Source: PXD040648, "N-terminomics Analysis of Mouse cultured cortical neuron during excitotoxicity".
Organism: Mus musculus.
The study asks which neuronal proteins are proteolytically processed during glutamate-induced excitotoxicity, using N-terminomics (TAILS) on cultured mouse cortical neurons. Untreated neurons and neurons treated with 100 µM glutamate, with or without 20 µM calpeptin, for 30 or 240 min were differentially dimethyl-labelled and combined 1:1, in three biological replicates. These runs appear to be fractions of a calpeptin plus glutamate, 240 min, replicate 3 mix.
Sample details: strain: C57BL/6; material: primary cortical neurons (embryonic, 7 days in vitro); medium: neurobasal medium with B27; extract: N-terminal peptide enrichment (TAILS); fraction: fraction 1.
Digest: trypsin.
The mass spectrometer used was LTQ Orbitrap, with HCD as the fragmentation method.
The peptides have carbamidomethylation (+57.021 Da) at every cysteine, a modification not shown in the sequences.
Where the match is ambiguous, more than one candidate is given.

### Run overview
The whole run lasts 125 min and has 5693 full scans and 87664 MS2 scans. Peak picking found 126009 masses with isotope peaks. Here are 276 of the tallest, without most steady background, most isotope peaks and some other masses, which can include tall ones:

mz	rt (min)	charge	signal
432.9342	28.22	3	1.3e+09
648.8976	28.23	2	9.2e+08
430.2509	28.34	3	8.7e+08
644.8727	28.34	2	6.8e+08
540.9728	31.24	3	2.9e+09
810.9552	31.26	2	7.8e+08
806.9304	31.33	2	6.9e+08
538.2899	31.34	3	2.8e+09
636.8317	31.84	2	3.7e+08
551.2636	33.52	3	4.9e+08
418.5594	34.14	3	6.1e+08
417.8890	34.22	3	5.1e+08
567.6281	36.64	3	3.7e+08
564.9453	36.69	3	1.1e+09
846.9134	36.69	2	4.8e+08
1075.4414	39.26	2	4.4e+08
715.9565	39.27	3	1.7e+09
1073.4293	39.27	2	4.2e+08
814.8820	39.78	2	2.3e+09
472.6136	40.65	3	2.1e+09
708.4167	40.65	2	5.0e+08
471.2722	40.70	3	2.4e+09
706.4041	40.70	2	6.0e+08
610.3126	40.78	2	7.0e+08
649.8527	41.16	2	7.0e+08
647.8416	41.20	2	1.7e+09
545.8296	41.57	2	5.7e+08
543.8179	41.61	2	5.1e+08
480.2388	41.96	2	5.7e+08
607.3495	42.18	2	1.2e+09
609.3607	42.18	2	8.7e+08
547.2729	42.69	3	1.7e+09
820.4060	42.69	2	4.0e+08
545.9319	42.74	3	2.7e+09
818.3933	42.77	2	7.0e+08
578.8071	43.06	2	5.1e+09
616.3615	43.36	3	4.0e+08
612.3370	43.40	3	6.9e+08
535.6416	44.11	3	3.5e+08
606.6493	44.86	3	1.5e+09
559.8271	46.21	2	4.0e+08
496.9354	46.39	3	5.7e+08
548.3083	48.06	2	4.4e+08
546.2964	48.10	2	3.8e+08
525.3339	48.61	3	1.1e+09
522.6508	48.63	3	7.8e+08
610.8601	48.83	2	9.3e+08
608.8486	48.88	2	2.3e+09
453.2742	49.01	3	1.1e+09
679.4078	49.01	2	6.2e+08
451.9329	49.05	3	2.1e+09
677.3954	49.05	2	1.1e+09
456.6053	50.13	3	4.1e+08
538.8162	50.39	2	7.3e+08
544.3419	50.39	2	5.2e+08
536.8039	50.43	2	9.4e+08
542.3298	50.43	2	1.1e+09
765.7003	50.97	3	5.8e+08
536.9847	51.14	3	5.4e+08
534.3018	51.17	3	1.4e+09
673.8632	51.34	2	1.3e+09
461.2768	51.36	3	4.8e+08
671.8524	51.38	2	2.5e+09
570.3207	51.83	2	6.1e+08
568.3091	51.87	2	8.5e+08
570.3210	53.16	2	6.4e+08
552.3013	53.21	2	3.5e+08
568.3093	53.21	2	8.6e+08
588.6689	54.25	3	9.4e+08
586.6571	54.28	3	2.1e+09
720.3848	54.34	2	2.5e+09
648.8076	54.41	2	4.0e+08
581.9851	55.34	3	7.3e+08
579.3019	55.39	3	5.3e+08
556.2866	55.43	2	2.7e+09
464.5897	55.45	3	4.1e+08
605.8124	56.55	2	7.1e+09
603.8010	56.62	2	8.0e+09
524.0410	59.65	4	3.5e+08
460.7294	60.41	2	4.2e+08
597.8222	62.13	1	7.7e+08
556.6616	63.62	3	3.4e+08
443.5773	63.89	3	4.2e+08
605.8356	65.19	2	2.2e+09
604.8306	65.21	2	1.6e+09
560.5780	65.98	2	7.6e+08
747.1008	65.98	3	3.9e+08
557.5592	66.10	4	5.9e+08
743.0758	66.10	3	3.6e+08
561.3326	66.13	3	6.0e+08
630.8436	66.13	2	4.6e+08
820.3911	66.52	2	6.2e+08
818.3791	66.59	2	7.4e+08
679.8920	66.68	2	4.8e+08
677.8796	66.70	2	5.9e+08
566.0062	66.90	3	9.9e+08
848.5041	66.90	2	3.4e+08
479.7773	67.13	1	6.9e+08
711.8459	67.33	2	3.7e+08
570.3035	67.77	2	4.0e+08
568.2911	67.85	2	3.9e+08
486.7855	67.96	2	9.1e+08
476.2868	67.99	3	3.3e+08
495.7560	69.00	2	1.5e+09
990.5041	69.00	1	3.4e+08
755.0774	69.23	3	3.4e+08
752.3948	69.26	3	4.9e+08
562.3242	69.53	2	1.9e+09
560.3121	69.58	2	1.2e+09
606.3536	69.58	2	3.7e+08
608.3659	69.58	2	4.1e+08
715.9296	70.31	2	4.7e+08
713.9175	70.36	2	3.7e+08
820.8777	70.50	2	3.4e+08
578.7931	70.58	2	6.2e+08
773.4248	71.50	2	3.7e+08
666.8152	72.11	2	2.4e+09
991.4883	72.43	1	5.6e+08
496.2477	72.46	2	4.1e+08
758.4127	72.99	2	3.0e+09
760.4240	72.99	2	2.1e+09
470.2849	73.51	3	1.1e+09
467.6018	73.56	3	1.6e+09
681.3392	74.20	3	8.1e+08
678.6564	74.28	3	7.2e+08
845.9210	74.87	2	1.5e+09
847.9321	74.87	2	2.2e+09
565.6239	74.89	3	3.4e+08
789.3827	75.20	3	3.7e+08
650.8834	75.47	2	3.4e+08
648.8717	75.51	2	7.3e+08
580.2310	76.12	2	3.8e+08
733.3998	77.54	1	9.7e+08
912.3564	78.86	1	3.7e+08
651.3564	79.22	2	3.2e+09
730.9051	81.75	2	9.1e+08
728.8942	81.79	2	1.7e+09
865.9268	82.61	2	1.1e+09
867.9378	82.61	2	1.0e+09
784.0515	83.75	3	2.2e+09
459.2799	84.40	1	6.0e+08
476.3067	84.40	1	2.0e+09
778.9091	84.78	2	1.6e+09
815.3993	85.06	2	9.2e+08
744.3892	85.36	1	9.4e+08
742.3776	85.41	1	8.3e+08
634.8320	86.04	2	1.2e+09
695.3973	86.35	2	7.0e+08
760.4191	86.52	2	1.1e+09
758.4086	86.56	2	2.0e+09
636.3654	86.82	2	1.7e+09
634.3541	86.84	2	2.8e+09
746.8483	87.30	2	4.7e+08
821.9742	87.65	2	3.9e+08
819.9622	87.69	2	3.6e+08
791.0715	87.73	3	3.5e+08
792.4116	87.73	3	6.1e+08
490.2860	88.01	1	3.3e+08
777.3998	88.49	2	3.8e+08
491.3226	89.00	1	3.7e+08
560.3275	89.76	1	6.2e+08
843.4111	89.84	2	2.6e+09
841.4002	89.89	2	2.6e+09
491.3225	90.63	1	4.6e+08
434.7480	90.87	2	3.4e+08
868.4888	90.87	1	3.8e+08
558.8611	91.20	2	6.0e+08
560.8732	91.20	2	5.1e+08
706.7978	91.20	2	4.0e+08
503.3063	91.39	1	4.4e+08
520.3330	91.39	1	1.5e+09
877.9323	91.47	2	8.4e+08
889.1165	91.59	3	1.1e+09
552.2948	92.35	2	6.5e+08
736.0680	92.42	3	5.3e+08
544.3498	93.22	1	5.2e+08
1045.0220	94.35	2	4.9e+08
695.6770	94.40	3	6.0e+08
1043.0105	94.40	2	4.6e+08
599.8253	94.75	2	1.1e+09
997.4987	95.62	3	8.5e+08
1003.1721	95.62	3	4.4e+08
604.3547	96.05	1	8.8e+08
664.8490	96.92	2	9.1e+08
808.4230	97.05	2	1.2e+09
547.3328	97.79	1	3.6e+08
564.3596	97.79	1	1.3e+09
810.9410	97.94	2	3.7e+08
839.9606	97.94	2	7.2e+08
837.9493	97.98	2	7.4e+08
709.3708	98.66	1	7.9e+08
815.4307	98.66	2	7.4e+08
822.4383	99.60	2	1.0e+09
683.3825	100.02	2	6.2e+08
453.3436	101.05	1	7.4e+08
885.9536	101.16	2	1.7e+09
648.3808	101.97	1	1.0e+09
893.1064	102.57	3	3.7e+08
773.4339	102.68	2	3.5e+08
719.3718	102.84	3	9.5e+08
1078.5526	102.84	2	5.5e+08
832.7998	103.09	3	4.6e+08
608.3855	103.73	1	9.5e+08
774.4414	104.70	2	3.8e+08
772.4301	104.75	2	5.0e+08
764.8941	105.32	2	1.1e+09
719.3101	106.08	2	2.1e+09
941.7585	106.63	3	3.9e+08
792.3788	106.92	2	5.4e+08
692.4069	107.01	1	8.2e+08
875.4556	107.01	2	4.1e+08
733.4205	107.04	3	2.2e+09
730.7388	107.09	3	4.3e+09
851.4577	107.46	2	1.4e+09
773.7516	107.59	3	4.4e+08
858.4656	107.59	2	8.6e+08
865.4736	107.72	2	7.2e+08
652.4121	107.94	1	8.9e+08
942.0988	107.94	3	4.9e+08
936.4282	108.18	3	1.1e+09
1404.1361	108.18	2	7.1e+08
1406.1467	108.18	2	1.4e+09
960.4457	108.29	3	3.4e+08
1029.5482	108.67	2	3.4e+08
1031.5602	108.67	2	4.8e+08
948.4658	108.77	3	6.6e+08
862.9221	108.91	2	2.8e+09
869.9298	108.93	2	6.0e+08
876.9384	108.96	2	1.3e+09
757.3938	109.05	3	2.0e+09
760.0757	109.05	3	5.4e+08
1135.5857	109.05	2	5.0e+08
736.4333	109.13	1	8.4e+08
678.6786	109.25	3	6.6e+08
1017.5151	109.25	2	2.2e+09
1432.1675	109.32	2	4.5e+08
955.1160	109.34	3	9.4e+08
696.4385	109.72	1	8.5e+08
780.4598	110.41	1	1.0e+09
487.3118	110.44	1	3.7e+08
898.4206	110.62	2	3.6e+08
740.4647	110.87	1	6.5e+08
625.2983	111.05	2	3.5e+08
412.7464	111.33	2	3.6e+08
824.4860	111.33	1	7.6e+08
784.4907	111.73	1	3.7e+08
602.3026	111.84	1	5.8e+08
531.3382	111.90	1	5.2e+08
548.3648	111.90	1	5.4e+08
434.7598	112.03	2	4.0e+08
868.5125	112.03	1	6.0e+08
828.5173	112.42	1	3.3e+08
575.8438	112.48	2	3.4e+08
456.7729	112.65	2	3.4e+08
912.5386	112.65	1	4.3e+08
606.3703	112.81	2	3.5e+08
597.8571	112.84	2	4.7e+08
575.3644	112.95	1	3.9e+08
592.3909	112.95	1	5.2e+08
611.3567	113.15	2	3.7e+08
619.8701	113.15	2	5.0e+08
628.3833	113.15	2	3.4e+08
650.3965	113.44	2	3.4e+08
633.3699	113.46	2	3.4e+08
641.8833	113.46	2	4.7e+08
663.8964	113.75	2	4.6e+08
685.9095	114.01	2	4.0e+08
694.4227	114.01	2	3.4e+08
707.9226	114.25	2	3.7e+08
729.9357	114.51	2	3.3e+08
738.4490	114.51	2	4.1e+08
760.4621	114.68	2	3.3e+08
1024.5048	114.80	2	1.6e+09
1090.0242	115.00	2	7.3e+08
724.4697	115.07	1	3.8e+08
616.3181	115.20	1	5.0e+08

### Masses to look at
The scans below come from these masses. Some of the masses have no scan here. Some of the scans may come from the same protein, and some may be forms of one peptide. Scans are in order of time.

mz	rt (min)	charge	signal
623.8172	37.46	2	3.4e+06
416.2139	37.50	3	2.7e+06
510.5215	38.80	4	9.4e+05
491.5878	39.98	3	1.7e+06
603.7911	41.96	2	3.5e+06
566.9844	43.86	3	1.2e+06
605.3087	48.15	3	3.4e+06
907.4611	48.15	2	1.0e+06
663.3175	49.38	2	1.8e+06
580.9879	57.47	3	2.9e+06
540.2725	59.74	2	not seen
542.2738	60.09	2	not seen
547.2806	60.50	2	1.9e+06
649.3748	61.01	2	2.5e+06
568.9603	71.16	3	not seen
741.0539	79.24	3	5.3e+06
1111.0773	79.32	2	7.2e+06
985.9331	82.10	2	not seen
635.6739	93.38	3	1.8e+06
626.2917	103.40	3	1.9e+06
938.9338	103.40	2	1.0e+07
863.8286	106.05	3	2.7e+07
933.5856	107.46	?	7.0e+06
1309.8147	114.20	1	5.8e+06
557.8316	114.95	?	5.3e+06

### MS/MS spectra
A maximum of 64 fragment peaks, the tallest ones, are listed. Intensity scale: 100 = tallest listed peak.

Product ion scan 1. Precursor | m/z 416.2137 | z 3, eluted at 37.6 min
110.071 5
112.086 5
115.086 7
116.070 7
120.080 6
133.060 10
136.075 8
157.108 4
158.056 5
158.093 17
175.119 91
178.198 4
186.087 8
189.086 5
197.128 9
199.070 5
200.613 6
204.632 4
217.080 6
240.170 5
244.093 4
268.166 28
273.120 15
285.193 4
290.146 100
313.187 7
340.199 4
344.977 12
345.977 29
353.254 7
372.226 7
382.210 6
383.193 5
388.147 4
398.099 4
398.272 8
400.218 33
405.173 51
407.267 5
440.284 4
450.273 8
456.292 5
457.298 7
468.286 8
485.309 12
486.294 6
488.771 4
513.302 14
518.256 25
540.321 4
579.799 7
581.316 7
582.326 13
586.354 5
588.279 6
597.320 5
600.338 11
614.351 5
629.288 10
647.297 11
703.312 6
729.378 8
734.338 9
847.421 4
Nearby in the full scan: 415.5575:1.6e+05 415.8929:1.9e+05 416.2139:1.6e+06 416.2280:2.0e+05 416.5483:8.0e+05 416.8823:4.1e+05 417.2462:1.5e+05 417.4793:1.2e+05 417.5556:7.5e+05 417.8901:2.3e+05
Rank 1: DQK[Dimethyl]LSELDDR
Conf.: highly likely
Next best: none close
Identified fragments:
- y1, 175.119
- y2, 290.146
- y3, 405.173
- y4, 518.256
- y5, 647.297
- y6, 734.338
- y7, 847.421
- b2, 244.093
- b3, 400.218
- b3 2+, 200.613
- b4, 513.302
- b5, 600.338
- b6, 729.378
- y1-H2O, 157.108
- y1-NH3, 158.093
- y2-NH3, 273.120
- y3-NH3, 388.147
- y5-H2O, 629.288
- b3-H2O, 382.210
- b3-NH3, 383.193
- b5-H2O, 582.326
- a3, 372.226
- a4, 485.309
- internal SE-CO, 189.086
- internal SE-H2O, 199.070
- internal SE, 217.080
- internal QK[Dimethyl], 285.193
- internal K[Dimethyl]LSE, 486.294
- immonium R-NH3, 112.086

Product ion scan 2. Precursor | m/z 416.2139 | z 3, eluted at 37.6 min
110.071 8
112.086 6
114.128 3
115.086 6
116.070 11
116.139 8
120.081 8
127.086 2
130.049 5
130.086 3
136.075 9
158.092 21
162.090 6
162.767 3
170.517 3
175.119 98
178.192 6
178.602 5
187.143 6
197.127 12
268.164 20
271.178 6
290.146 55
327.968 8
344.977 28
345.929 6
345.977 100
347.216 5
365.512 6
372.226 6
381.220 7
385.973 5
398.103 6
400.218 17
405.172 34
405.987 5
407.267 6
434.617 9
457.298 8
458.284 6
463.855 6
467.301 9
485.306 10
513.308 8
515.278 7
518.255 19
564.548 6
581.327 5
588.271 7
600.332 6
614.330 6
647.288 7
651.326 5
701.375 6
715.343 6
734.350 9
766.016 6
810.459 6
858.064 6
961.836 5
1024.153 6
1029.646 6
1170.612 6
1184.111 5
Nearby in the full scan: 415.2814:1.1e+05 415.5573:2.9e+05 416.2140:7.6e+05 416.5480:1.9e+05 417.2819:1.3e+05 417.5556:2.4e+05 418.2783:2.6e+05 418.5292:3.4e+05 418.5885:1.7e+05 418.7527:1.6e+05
Rank 1: no peptide assigned

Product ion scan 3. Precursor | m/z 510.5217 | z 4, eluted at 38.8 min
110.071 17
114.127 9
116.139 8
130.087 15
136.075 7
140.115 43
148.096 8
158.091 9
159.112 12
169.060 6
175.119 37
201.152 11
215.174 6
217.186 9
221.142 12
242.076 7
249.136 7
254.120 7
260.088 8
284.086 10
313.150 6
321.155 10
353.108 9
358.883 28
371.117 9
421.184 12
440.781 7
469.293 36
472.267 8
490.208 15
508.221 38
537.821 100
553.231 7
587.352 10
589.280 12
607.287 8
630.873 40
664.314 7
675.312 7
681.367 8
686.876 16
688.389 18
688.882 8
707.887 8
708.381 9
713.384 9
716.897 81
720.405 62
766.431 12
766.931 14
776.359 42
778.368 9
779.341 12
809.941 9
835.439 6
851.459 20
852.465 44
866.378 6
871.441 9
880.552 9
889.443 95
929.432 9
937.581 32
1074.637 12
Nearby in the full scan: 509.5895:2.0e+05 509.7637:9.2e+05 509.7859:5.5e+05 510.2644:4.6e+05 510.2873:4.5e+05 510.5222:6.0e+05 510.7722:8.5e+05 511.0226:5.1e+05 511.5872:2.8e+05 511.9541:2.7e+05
Rank 1: [Dimethyl:2H(4)]-SEGDSVGDSVHGK[Dimethyl:2H(4)]PSVVYR
Conf.: highly likely
Next best: none close
Identified fragments:
- y1, 175.119
- y6, 720.405
- y7, 880.552
- y7 2+, 440.781
- y8, 937.581
- y8 2+, 469.293
- y9, 1074.637
- y9 2+, 537.821
- y9 3+, 358.883
- y10 2+, 587.352
- y11 2+, 630.873
- y12 2+, 688.389
- y13 2+, 716.897
- y14 2+, 766.431
- y15 2+, 809.941
- b2, 249.136
- b4, 421.184
- b5, 508.221
- b6, 607.287
- b7, 664.314
- b8, 779.341
- b9, 866.378
- b17 2+, 851.459
- y1-NH3, 158.091
- y2-NH3, 321.155
- y13-H2O 2+, 707.887
- y13-NH3 2+, 708.381
- b5-H2O, 490.208
- b6-H2O, 589.280
- a2, 221.142
- internal GDS-H2O, 242.076
- internal GDS, 260.088
- immonium H, 110.071
- immonium Y, 136.075
- y14 2+ M+1, 766.931

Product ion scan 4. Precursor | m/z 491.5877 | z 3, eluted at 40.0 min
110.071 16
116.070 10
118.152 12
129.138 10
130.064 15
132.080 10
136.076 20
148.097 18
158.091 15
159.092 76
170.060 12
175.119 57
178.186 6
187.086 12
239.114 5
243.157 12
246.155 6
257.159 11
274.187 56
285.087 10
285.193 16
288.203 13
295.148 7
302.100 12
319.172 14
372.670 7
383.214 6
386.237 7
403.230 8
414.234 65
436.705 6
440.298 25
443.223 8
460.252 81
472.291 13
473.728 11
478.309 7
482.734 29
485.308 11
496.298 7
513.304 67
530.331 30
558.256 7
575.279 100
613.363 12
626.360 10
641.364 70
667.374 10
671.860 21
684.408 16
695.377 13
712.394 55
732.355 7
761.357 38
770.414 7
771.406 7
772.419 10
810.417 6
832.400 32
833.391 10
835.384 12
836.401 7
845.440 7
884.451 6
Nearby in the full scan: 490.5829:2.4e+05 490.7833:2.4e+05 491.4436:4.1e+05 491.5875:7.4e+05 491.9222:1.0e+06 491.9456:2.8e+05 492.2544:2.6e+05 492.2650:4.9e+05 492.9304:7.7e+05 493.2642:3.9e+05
Rank 1: K[Dimethyl]QEVQAWDGEVR
Conf.: highly likely
Next best: none close
Identified fragments:
- y1, 175.119
- y2, 274.187
- y3, 403.230
- y4, 460.252
- y5, 575.279
- y6, 761.357
- y7, 832.400
- b2, 285.193
- b3, 414.234
- b4, 513.304
- b4 2+, 257.159
- b5, 641.364
- b6, 712.394
- y1-NH3, 158.091
- y4-NH3, 443.223
- y5-NH3, 558.256
- y6-NH3 2+, 372.670
- b6-NH3, 695.377
- a1, 129.138
- a3, 386.237
- a4, 485.308
- a5, 613.363
- a6, 684.408
- internal DGE, 302.100
- immonium W, 159.092

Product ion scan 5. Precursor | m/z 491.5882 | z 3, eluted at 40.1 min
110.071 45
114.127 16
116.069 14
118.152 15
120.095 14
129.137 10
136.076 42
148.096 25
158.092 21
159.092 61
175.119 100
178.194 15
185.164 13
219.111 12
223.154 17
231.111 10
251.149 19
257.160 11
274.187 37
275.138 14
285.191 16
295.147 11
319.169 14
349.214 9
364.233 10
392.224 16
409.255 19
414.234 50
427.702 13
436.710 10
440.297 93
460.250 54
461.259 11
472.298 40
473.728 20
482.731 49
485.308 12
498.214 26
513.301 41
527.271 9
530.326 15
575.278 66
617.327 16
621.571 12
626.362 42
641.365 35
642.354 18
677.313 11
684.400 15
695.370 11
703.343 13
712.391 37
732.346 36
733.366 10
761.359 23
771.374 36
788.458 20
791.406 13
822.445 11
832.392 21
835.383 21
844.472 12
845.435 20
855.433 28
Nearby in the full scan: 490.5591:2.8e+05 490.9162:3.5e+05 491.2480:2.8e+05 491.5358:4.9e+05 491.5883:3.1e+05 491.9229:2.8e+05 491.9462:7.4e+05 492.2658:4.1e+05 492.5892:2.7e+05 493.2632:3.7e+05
The same precursor as scan 4 and at about the same time. The peaks in common include that scan's b5, b6, y1, y2, y4, y5, y6 and y7.
Rank 1: K[Dimethyl]QEVQAWDGEVR
Conf.: highly likely
Next best: none close
Identified fragments:
- y1, 175.119
- y2, 274.187
- y4, 460.250
- y5, 575.278
- y6, 761.359
- y7, 832.392
- b2, 285.191
- b3, 414.234
- b4, 513.301
- b5, 641.365
- b6, 712.391
- y1-NH3, 158.092
- b6-NH3, 695.370
- a1, 129.137
- a4, 485.308
- a6, 684.400
- immonium W, 159.092

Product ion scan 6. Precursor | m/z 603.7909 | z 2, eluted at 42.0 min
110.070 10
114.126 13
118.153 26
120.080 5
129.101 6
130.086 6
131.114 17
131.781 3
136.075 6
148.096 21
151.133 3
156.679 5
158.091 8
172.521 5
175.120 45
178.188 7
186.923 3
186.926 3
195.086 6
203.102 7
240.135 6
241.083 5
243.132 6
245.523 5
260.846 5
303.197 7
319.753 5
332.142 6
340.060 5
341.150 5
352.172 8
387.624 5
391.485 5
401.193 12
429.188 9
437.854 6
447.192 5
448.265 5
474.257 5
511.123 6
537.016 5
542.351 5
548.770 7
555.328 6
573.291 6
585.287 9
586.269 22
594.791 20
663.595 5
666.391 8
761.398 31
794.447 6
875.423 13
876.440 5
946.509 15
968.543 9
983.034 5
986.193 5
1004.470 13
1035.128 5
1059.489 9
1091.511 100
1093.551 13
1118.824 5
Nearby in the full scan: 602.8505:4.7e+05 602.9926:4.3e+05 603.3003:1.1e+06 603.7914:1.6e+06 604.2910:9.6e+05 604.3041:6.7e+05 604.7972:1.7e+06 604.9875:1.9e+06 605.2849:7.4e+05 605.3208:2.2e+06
Rank 1: [Dimethyl]-SSENPNEVFR
Conf.: highly likely
Next best: none close
Identified fragments:
- y1, 175.120
- y6, 761.398
- y7, 875.423
- y8, 1004.470
- y9, 1091.511
- b2, 203.102
- b3, 332.142
- y1-NH3, 158.091
- prec-H2O 2+, 594.791
- immonium F, 120.080

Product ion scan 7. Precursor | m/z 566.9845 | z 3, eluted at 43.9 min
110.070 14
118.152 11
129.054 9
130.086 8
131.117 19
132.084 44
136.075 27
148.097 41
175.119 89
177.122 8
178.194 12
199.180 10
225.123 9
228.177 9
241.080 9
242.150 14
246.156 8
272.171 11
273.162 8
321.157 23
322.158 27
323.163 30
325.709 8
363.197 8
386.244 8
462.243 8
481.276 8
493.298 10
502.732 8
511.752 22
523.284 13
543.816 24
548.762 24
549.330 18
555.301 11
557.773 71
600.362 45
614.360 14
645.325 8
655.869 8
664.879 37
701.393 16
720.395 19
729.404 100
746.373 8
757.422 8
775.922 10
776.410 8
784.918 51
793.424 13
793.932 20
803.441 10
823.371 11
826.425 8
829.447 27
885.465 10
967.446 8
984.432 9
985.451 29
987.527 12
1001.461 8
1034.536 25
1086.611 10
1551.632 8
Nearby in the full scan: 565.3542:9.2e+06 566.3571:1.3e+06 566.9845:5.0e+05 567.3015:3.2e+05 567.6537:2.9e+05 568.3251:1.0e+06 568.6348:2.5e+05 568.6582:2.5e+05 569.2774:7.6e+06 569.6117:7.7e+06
Rank 1: LQEEITK[Dimethyl]QSPTLQR
Conf.: highly likely
Next best: none close
Identified fragments:
- y1, 175.119
- y5, 614.360
- y6, 701.393
- y7, 829.447
- y8 2+, 493.298
- y9, 1086.611
- y9 2+, 543.816
- y10 2+, 600.362
- y11 2+, 664.879
- y12 2+, 729.404
- y13 2+, 793.424
- b2, 242.150
- y11-H2O 2+, 655.869
- y12-H2O 2+, 720.395
- y13-NH3 2+, 784.918
- b2-NH3, 225.123
- y13 2+ M+1, 793.932

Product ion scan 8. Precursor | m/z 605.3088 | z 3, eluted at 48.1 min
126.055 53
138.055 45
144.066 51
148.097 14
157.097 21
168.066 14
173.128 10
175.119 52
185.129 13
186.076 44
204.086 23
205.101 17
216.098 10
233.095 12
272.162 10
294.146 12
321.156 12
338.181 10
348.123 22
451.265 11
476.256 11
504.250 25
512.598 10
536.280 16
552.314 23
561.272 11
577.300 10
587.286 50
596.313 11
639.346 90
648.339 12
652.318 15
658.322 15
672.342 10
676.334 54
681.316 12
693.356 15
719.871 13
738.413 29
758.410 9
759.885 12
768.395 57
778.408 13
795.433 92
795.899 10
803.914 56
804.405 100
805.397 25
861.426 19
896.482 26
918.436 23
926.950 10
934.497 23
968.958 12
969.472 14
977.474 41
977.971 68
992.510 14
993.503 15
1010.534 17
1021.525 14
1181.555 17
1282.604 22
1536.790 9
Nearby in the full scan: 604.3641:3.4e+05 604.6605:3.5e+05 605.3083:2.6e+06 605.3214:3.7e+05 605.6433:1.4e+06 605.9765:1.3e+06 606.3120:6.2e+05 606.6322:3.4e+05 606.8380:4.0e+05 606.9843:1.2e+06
Rank 1: K[Dimethyl]DTMTAQNTGVSTLYR
Conf.: highly likely
Next best: none close
Identified fragments:
- y1, 175.119
- y2, 338.181
- y3, 451.265
- y4, 552.314
- y5, 639.346
- y6, 738.413
- y7, 795.433
- y8, 896.482
- y9, 1010.534
- b2, 272.162
- b4, 504.250
- b6, 676.334
- b7, 804.405
- b8, 918.436
- y2-NH3, 321.156
- y7-NH3, 778.408
- y9-H2O, 992.510
- y9-NH3, 993.503
- y11-H2O 2+, 596.313
- b5-H2O, 587.286
- b5-H2O 2+, 294.146
- b6-H2O, 658.322
- a4, 476.256
- a6, 648.339
- internal GV, 157.097
- internal TM-CO, 205.101
- internal NT, 216.098
- internal TM, 233.095
- internal DTM, 348.123

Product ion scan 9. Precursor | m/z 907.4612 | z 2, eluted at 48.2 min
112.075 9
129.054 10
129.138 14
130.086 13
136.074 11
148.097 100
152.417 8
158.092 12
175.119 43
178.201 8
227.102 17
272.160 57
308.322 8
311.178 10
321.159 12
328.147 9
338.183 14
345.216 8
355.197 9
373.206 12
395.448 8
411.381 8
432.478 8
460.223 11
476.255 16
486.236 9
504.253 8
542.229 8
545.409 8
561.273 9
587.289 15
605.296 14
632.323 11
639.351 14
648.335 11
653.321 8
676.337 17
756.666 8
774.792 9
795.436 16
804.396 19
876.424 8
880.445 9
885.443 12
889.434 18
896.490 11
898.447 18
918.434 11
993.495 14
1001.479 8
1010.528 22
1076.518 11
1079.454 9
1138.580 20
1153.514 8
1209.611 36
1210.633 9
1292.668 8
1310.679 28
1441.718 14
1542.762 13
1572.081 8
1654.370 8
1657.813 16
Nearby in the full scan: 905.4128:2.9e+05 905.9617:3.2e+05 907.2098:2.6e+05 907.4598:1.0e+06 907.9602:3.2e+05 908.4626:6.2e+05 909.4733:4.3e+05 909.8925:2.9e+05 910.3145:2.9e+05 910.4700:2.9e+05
Same neutral mass as scan 8, in a different charge state and at about the same time. Shared peaks include that scan's b7, b8, y1, y2, y5, y7, y8 and y9.
Rank 1: K[Dimethyl]DTMTAQNTGVSTLYR
Conf.: more likely than not
Next best: [Dimethyl]-KDTMTAQNTGVSTLYR, less likely
The site of the modification is ambiguous.
Identified fragments (best match):
- y1, 175.119
- y2, 338.183
- y5, 639.351
- y7, 795.436
- y8, 896.490
- y9, 1010.528
- y10, 1138.580
- y11, 1209.611
- y12, 1310.679
- y13, 1441.718
- y14, 1542.762
- y15, 1657.813
- b2, 272.160
- b3, 373.206
- b4, 504.253
- b5, 605.296
- b6, 676.337
- b7, 804.396
- b8, 918.434
- b10, 1076.518
- y1-NH3, 158.092
- y2-NH3, 321.159
- y9-NH3, 993.495
- y10-NH3 2+, 561.273
- y12-H2O, 1292.668
- b3-H2O, 355.197
- b4-H2O, 486.236
- b5-H2O, 587.289
- b9-H2O, 1001.479
- a1, 129.138
- a3, 345.216
- a4, 476.255
- prec-H2O 2+, 898.447
- immonium Y, 136.074

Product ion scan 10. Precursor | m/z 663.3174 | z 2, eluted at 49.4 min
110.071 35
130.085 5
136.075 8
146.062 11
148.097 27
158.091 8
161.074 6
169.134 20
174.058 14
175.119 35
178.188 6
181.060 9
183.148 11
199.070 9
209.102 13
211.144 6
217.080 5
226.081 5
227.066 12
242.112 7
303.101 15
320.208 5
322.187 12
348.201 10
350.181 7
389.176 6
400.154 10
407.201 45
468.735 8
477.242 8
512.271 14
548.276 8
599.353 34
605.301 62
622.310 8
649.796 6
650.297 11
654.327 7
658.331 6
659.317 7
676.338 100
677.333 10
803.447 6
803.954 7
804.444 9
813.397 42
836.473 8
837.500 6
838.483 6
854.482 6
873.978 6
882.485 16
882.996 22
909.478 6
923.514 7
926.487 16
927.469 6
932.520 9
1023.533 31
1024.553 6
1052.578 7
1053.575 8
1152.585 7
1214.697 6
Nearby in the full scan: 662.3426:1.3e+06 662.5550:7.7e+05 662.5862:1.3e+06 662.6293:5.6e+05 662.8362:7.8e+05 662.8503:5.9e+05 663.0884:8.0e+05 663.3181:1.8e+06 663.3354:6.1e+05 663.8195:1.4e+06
Rank 1: [Acetyl]-MEPLHAGAAGSSR
Conf.: almost certain
Next best: none close
Identified fragments:
- y1, 175.119
- y5, 477.242
- y6, 548.276
- y7, 605.301
- y8, 676.338
- y9, 813.397
- y9 2+, 407.201
- y10, 926.487
- y11, 1023.533
- y11 2+, 512.271
- y12, 1152.585
- b1, 174.058
- b2, 303.101
- b3, 400.154
- b5, 650.297
- y1-NH3, 158.091
- y4-NH3, 389.176
- y8-H2O, 658.331
- y8-NH3, 659.317
- a1, 146.062
- internal PL-CO, 183.148
- internal HA, 209.102
- internal PL, 211.144
- internal LHA, 322.187
- internal PLH, 348.201
- immonium H, 110.071

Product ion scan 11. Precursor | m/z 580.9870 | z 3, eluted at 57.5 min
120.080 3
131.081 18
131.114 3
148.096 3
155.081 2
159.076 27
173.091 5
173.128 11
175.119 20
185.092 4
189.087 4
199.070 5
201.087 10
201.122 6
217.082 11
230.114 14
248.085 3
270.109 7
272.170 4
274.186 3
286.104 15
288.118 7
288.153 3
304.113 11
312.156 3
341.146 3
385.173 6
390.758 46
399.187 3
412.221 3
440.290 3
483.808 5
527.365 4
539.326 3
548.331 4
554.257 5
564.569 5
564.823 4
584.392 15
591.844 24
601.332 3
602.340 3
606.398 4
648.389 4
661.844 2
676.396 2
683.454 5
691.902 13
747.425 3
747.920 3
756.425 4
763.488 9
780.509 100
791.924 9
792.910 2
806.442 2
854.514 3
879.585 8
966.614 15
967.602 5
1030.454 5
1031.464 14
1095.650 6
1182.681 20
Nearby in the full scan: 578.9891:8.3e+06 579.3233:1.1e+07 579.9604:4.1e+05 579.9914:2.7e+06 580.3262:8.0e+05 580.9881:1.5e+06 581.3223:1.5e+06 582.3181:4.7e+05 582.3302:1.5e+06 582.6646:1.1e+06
Rank 1: SAAESISESVPVGPK[Dimethyl]VR
Conf.: highly likely
Next best: none close
Identified fragments:
- y1, 175.119
- y2, 274.186
- y4, 527.365
- y5, 584.392
- y6, 683.454
- y7, 780.509
- y7 2+, 390.758
- y8, 879.585
- y8 2+, 440.290
- y9, 966.614
- y9 2+, 483.808
- y10, 1095.650
- y10 2+, 548.331
- y11, 1182.681
- y11 2+, 591.844
- y12 2+, 648.389
- y13 2+, 691.902
- y14 2+, 756.425
- b2, 159.076
- b3, 230.114
- y7-NH3, 763.488
- y10-H2O 2+, 539.326
- y14-H2O 2+, 747.425
- y14-NH3 2+, 747.920
- b4-H2O, 341.146
- a2, 131.081
- internal GP, 155.081
- internal AE-CO, 173.091
- internal SI-CO, 173.128
- internal ES-CO, 189.087
- internal ES-H2O, 199.070
- internal AE, 201.087
- internal SI, 201.122
- internal ES, 217.082
- internal AES-H2O, 270.109
- internal SES-H2O, 286.104
- internal AES, 288.118
- internal SIS, 288.153
- internal SES, 304.113
- internal PVGPK[Dimethyl]V, 606.398

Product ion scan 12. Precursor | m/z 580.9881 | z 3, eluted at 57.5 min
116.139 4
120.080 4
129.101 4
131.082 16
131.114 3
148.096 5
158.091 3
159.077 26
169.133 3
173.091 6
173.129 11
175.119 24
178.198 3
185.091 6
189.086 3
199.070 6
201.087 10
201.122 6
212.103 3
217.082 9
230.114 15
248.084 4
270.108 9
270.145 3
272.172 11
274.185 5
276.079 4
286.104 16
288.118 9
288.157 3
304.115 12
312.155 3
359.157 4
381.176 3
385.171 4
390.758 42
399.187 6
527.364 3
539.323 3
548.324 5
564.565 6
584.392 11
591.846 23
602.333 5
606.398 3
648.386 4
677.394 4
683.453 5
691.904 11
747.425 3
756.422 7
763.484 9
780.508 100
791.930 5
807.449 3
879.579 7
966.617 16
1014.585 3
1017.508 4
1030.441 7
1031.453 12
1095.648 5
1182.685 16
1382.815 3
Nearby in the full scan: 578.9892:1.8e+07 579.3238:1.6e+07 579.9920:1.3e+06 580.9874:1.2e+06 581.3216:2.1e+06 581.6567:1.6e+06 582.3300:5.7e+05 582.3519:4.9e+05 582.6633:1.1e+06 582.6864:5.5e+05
The same precursor as scan 11 and at about the same time. Shared peaks include that scan's y9, y10, y10 2+, y11, y11 2+, y12 2+, y13 2+ and y14 2+.
Rank 1: SAAESISESVPVGPK[Dimethyl]VR
Conf.: highly likely
Next best: none close
Identified fragments:
- y1, 175.119
- y2, 274.185
- y4, 527.364
- y5, 584.392
- y6, 683.453
- y7, 780.508
- y7 2+, 390.758
- y8, 879.579
- y9, 966.617
- y10, 1095.648
- y10 2+, 548.324
- y11, 1182.685
- y11 2+, 591.846
- y12 2+, 648.386
- y13, 1382.815
- y13 2+, 691.904
- y14 2+, 756.422
- b2, 159.077
- b3, 230.114
- b4, 359.157
- y1-NH3, 158.091
- y7-NH3, 763.484
- y10-H2O 2+, 539.323
- y14-H2O 2+, 747.425
- b3-H2O, 212.103
- a2, 131.082
- internal AE-CO, 173.091
- internal SI-CO, 173.129
- internal ES-CO, 189.086
- internal ES-H2O, 199.070
- internal AE, 201.087
- internal SI, 201.122
- internal ES, 217.082
- internal AES-H2O, 270.108
- internal SIS-H2O, 270.145
- internal SES-H2O, 286.104
- internal AES, 288.118
- internal SIS, 288.157
- internal SES, 304.115
- internal PVGPK[Dimethyl]V, 606.398

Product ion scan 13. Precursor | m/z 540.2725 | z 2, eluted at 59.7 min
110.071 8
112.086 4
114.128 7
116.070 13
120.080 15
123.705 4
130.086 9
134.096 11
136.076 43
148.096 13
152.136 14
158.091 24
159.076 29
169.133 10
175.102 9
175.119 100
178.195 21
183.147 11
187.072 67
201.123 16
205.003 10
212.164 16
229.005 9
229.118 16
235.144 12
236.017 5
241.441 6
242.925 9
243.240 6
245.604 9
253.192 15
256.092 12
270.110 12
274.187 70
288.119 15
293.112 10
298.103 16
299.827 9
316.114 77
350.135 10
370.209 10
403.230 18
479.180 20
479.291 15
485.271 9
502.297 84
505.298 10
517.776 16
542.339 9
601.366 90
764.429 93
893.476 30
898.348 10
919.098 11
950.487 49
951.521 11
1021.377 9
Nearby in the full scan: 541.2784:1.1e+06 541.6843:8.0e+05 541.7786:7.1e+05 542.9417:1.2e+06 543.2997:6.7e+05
Rank 1: not identified

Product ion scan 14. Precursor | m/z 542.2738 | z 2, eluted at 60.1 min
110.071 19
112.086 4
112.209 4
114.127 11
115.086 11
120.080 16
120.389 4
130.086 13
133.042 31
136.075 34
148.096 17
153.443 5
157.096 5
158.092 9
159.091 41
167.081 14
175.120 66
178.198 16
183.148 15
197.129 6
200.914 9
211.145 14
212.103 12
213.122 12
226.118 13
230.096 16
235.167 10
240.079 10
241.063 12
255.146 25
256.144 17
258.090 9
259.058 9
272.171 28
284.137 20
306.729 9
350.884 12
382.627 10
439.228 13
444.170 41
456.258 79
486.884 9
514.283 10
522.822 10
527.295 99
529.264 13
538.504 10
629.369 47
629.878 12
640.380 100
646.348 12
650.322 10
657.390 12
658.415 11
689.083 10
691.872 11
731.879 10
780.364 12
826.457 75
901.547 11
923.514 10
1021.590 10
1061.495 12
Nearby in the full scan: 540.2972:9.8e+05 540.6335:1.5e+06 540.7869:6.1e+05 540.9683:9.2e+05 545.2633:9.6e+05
Rank 1: CPWLAPSPR
Conf.: almost certain
Next best: none close
Identified fragments:
- y1, 175.120
- y2, 272.171
- y4, 456.258
- y5, 527.295
- y6, 640.380
- y7, 826.457
- y8, 923.514
- b2, 258.090
- b3, 444.170
- y1-NH3, 158.092
- y2-NH3, 255.146
- y4-NH3, 439.228
- b2-H2O, 240.079
- a1, 133.042
- a2, 230.096
- internal PW-CO, 256.144
- internal PW, 284.137
- immonium R-NH3, 112.086
- immonium W, 159.091

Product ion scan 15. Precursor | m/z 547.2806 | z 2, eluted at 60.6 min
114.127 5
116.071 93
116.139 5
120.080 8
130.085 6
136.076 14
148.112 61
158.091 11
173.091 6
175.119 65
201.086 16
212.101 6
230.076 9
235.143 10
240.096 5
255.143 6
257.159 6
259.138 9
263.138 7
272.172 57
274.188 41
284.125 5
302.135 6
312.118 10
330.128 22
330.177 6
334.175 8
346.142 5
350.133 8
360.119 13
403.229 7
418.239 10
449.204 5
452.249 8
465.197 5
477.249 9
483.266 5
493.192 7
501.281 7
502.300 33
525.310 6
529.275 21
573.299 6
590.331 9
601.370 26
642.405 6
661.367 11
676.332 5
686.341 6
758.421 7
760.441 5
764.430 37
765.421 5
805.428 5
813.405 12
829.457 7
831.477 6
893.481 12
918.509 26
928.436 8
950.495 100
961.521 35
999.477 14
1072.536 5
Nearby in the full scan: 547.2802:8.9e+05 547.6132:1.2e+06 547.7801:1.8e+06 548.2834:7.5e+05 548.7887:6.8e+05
Rank 1: [Dimethyl]-DGEYVVEVR
Conf.: highly likely
Next best: none close
Identified fragments:
- y1, 175.119
- y2, 274.188
- y3, 403.229
- y4, 502.300
- y5, 601.370
- y6, 764.430
- y7, 893.481
- y8, 950.495
- b2, 201.086
- b3, 330.128
- b4, 493.192
- y1-NH3, 158.091
- y2-NH3, 257.159
- b3-H2O, 312.118
- a1, 116.071
- a2, 173.091
- a3, 302.135
- a4, 465.197
- internal YV-CO, 235.143
- internal YV, 263.138
- internal GEY, 350.133
- internal GEYV, 449.204
- immonium Y, 136.076

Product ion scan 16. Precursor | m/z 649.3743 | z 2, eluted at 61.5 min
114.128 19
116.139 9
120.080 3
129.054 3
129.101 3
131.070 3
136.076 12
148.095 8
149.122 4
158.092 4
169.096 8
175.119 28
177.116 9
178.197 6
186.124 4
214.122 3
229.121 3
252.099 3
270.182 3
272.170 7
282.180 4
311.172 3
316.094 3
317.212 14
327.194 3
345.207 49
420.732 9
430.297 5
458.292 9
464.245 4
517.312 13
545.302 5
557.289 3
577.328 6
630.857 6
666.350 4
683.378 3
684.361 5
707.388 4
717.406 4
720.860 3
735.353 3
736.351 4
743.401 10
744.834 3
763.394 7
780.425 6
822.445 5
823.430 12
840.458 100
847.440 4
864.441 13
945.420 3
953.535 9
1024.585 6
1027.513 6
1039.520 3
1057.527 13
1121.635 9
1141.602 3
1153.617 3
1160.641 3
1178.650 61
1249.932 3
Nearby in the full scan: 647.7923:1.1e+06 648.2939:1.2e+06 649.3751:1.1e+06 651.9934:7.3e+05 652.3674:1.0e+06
Rank 1: [Dimethyl:2H(4)]-SGPALPPEGTLAR
Conf.: highly likely
Next best: none close
Identified fragments:
- y1, 175.119
- y5, 517.312
- y7, 743.401
- y8, 840.458
- y8 2+, 420.732
- y9, 953.535
- y10, 1024.585
- y11, 1121.635
- y12, 1178.650
- b2, 177.116
- b4, 345.207
- b5, 458.292
- y1-NH3, 158.092
- y8-H2O, 822.445
- y8-NH3, 823.430
- y12-H2O, 1160.641
- b4-H2O, 327.194
- a2, 149.122
- a4, 317.212
- a5, 430.297
- internal PA, 169.096
- internal PAL, 282.180

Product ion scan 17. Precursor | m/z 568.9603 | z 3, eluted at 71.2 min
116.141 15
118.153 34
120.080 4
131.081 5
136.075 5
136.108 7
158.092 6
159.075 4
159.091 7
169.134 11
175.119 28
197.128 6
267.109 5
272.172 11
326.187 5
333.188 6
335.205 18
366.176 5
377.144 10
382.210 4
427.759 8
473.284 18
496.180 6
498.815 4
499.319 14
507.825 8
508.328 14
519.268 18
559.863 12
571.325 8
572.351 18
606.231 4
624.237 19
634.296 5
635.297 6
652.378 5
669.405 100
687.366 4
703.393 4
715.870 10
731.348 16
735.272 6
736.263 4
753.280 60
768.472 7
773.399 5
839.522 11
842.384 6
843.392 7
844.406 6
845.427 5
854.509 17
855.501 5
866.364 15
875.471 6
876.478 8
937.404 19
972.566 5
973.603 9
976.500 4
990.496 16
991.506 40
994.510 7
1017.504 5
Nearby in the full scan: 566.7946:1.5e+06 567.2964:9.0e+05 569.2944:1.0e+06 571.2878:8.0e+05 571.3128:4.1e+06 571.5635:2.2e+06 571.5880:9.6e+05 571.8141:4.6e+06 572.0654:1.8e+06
Rank 1: no peptide assigned

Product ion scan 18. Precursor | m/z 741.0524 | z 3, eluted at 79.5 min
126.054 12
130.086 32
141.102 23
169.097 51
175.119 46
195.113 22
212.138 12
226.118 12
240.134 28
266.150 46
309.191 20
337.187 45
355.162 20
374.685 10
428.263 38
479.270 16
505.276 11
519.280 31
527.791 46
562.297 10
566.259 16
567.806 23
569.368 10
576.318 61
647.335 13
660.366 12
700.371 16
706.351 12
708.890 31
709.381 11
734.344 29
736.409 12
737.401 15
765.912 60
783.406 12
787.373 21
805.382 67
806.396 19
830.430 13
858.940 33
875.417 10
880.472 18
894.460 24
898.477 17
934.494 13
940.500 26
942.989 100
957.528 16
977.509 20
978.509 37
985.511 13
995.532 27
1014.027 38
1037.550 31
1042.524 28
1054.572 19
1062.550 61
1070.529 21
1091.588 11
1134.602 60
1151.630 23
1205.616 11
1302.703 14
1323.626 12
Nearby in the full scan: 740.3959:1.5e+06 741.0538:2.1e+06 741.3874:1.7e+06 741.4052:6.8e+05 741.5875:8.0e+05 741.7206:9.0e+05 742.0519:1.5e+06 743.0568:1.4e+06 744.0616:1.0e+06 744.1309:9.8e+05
Rank 1: PPAAPAGEGGPPAPPPNLTSNRR
Conf.: almost certain
Next best: none close
Identified fragments:
- y1, 175.119
- y8, 957.528
- y8 2+, 479.270
- y9, 1054.572
- y9 2+, 527.791
- y10, 1151.630
- y10 2+, 576.318
- y12 2+, 660.366
- y13 2+, 708.890
- y14 2+, 737.401
- y15 2+, 765.912
- y16 2+, 830.430
- y17 2+, 858.940
- y18 2+, 894.460
- y19 2+, 942.989
- y20 2+, 978.509
- y21 2+, 1014.027
- y22 2+, 1062.550
- b2, 195.113
- b3, 266.150
- b4, 337.187
- b6, 505.276
- b7, 562.297
- b10, 805.382
- b13, 1070.529
- y8-NH3, 940.500
- y9-NH3, 1037.550
- y9-NH3 2+, 519.280
- y10-NH3, 1134.602
- y10-NH3 2+, 567.806
- y12-NH3, 1302.703
- y13-NH3 2+, 700.371
- b10-H2O, 787.373
- a4, 309.191
- internal PA-CO, 141.102
- internal PA, 169.097
- internal PAG, 226.118
- internal PAA, 240.134
- internal PAGE, 355.162

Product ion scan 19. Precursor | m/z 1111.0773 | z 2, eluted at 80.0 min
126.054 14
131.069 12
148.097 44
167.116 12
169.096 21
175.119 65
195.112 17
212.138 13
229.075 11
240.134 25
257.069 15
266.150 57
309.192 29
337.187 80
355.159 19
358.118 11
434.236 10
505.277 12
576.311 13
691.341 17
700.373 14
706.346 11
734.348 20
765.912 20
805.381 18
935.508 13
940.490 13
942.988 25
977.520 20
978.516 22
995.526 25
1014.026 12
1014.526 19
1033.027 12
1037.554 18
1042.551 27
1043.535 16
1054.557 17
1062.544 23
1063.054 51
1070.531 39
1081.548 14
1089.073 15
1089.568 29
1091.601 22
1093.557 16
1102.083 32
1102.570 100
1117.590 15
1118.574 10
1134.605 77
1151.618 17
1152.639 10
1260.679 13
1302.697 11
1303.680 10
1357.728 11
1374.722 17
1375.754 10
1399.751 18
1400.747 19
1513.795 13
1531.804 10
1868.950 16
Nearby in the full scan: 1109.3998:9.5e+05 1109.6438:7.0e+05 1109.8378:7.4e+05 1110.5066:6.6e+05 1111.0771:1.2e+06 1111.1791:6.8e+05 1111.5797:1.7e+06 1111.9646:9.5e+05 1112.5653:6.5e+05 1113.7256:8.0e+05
Same neutral mass as scan 18, in a different charge state. Recurring here: that scan's y1, y9, y10, y15 2+, y19 2+, y20 2+, y21 2+ and y22 2+.
Rank 1: PPAAPAGEGGPPAPPPNLTSNRR
Conf.: almost certain
Next best: none close
Identified fragments:
- y1, 175.119
- y9, 1054.557
- y10, 1151.618
- y15 2+, 765.912
- y19 2+, 942.988
- y20 2+, 978.516
- y21 2+, 1014.026
- y22 2+, 1062.544
- b2, 195.112
- b3, 266.150
- b4, 337.187
- b5, 434.236
- b6, 505.277
- b8, 691.341
- b10, 805.381
- b13, 1070.531
- y8-NH3, 940.490
- y9-NH3, 1037.554
- y10-NH3, 1134.605
- y12-NH3, 1302.697
- y13-NH3, 1399.751
- y13-NH3 2+, 700.373
- y15-NH3, 1513.795
- a2, 167.116
- a4, 309.192
- prec-H2O 2+, 1102.083
- prec-NH3 2+, 1102.570
- internal PA, 169.096
- internal PAA, 240.134
- internal PAGE, 355.159
- y21 2+ M+1, 1014.526
- y22 2+ M+1, 1063.054
- y13-NH3 M+1, 1400.747

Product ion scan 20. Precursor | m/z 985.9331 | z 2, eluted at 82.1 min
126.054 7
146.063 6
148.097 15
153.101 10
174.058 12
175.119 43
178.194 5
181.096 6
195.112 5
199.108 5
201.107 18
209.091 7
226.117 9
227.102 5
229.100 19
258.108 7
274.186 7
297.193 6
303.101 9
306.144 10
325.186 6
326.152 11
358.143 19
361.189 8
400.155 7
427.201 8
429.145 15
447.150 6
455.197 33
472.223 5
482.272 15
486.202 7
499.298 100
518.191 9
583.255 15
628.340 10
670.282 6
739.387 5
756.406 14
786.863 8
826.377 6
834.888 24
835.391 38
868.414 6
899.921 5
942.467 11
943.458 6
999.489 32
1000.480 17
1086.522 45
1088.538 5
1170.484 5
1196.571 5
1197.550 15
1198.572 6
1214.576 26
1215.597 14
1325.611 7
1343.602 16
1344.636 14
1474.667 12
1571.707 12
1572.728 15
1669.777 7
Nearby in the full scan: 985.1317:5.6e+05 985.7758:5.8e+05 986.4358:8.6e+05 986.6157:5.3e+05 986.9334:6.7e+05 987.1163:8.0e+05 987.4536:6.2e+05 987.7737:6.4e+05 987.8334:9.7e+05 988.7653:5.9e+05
Rank 1: [Acetyl]-MEPPMEQSGGEQEPGAVR
Conf.: almost certain
Next best: none close
Identified fragments:
- y1, 175.119
- y2, 274.186
- y5, 499.298
- y6, 628.340
- y7, 756.406
- y9, 942.467
- y10, 999.489
- y11, 1086.522
- y12, 1214.576
- y13, 1343.602
- y14, 1474.667
- y15, 1571.707
- y16 2+, 834.888
- b1, 174.058
- b2, 303.101
- b3, 400.155
- y5-NH3, 482.272
- y7-NH3, 739.387
- y8-NH3, 868.414
- y12-H2O, 1196.571
- y12-NH3, 1197.550
- y13-H2O, 1325.611
- y16-NH3 2+, 826.377
- a1, 146.063
- internal PP, 195.112
- internal EP-CO, 199.108
- internal PM-CO, 201.107
- internal EP-H2O, 209.091
- internal PGA, 226.117
- internal EP, 227.102
- internal PM, 229.100
- internal EQ, 258.108
- internal PGAV, 325.186
- internal PPM, 326.152
- internal PME, 358.143
- internal EPPM, 455.197
- internal PMEQ, 486.202
- internal PPMEQ, 583.255
- internal PPMEQS, 670.282
- y16 2+ M+1, 835.391

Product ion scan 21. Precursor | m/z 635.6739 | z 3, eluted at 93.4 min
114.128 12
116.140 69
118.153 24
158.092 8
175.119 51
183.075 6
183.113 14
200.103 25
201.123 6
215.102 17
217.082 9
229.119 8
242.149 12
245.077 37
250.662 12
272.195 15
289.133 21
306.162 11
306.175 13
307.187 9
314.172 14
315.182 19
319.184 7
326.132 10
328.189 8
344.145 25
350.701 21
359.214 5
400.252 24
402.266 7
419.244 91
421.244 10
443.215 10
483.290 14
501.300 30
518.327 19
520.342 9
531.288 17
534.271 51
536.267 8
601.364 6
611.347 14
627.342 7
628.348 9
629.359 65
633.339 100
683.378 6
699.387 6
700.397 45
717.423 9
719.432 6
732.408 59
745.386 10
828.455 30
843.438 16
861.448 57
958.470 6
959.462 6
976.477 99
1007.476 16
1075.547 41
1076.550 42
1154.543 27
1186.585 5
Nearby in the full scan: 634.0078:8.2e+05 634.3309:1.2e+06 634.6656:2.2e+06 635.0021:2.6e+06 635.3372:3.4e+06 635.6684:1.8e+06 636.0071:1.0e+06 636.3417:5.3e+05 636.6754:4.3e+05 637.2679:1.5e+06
Rank 1: [Dimethyl:2H(4)]-LQQTQAQVDEVVDIMR
Conf.: highly likely
Next best: none close
Identified fragments:
- y1, 175.119
- y2, 306.162
- y3, 419.244
- y4, 534.271
- y5, 633.339
- y6, 732.408
- y7, 861.448
- y8, 976.477
- y9, 1075.547
- b3, 402.266
- y1-NH3, 158.092
- y2-NH3, 289.133
- y7-H2O, 843.438
- y8-H2O, 958.470
- y10-NH3, 1186.585
- a1, 118.153
- internal QA, 200.103
- internal EV-CO, 201.123
- internal VD, 215.102
- internal DE-CO, 217.082
- internal EV, 229.119
- internal DE, 245.077
- internal VVD, 314.172
- internal VDE-H2O, 326.132
- internal EVV, 328.189
- internal VDE, 344.145
- internal VDEV, 443.215
- y9 M+1, 1076.550

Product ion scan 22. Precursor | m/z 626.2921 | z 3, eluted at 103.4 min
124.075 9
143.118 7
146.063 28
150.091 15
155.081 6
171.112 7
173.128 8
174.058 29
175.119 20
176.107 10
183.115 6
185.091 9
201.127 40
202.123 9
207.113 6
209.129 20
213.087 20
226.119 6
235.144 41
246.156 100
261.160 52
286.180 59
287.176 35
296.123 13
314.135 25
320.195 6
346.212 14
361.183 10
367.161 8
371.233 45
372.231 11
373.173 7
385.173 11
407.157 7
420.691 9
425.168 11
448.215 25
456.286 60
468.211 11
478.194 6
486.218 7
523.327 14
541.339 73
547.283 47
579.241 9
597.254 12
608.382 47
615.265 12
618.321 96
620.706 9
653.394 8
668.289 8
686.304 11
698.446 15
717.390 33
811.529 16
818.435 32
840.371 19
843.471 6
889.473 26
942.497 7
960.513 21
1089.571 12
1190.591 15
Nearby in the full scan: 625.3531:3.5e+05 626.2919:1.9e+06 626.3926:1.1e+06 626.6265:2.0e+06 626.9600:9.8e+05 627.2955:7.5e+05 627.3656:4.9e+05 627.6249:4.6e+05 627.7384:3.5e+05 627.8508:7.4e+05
Rank 1: [Acetyl]-MEPDTATEAATVAVSDAR
Conf.: almost certain
Next best: none close
Identified fragments:
- y1, 175.119
- y2, 246.156
- y3, 361.183
- y4, 448.215
- y5, 547.283
- y6, 618.321
- y7, 717.390
- y8, 818.435
- y9, 889.473
- y10, 960.513
- y12, 1190.591
- b1, 174.058
- y10-H2O, 942.497
- a1, 146.063
- internal PDT-H2O, 296.123
- internal PDT, 314.135
- internal ATEA, 373.173
- internal PDTA, 385.173
- internal PDTAT, 486.218
- internal PDTATE, 615.265

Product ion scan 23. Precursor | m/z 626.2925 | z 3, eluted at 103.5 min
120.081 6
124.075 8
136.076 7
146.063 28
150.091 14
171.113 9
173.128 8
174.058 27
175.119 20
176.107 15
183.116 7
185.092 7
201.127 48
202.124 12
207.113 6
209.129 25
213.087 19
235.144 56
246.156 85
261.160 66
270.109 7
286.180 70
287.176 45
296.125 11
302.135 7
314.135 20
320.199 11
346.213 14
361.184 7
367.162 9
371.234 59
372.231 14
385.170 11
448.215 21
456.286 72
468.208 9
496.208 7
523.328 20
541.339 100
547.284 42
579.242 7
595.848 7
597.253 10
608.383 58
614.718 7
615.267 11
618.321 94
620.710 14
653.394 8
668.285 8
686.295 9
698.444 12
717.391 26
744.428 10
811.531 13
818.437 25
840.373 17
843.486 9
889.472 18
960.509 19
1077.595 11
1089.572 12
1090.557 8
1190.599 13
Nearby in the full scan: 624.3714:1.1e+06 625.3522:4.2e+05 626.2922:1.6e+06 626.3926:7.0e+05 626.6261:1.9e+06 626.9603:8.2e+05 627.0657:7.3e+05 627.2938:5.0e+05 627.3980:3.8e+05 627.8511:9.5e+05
Same precursor as scan 22 and at about the same time. Recurring here: scan 22's y4, y5, y6, y7, y8, y9, y10 and y12.
Rank 1: [Acetyl]-MEPDTATEAATVAVSDAR
Conf.: almost certain
Next best: none close
Identified fragments:
- y1, 175.119
- y2, 246.156
- y3, 361.184
- y4, 448.215
- y5, 547.284
- y6, 618.321
- y7, 717.391
- y8, 818.437
- y9, 889.472
- y10, 960.509
- y12, 1190.599
- b1, 174.058
- a1, 146.063
- internal PDT-H2O, 296.125
- internal ATE, 302.135
- internal PDT, 314.135
- internal PDTA, 385.170
- internal PDTATE, 615.267

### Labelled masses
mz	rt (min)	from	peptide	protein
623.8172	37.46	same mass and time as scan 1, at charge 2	DQK[Dimethyl]LSELDDR	Vamp2 (or a close relative)
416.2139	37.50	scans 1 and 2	DQK[Dimethyl]LSELDDR	Vamp2 (or a close relative)
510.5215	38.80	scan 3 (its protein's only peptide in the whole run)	[Dimethyl:2H(4)]-SEGDSVGDSVHGK[Dimethyl:2H(4)]PSVVYR	Rer1 (rests on one peptide)
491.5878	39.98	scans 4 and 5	K[Dimethyl]QEVQAWDGEVR	Usp5
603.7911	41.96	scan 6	[Dimethyl]-SSENPNEVFR	Usp5
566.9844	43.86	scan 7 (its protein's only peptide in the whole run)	LQEEITK[Dimethyl]QSPTLQR	Usp14 (rests on one peptide)
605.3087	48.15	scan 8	K[Dimethyl]DTMTAQNTGVSTLYR	Ctnnd2
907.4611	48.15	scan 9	K[Dimethyl]DTMTAQNTGVSTLYR (site uncertain)	Ctnnd2
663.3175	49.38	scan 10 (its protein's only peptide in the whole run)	[Acetyl]-MEPLHAGAAGSSR	Poli (rests on one peptide)
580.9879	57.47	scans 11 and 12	SAAESISESVPVGPK[Dimethyl]VR	Usp5
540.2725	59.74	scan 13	unknown	-
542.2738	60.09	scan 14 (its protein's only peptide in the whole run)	CPWLAPSPR	Hsdl1 (rests on one peptide)
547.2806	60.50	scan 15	[Dimethyl]-DGEYVVEVR	Cntn1
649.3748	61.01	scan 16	[Dimethyl:2H(4)]-SGPALPPEGTLAR	Ctnnd2
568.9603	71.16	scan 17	unknown	-
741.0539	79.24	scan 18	PPAAPAGEGGPPAPPPNLTSNRR	Vamp2
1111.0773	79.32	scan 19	PPAAPAGEGGPPAPPPNLTSNRR	Vamp2
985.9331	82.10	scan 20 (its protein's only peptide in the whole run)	[Acetyl]-MEPPMEQSGGEQEPGAVR	Fbxl15 (rests on one peptide)
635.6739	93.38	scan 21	[Dimethyl:2H(4)]-LQQTQAQVDEVVDIMR	Vamp2
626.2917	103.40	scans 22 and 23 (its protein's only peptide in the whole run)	[Acetyl]-MEPDTATEAATVAVSDAR	Smarca1 (rests on one peptide)
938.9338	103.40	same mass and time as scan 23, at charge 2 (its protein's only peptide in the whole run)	[Acetyl]-MEPDTATEAATVAVSDAR	Smarca1 (rests on one peptide)
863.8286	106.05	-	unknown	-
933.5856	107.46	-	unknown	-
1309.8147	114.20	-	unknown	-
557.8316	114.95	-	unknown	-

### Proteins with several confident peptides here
- Scans 1, 18, 19 and 21: 3 peptides of Vesicle-associated membrane protein 2 (Vamp2, P63044). These scans cover residues 9-47 and 57-66 of its 116 residues. 1 of the peptides could also come from a close relative.
- Scans 4, 5, 6, 11 and 12: 3 peptides of Ubiquitin carboxyl-terminal hydrolase 5 (Usp5, P56399). These scans cover residues 163-174, 453-462 and 779-795 of its 858 residues.
- Scans 8, 9 and 16: 2 peptides of Catenin delta-2 (Ctnnd2, O35927). These scans cover residues 516-528 and 1132-1147 of its 1247 residues.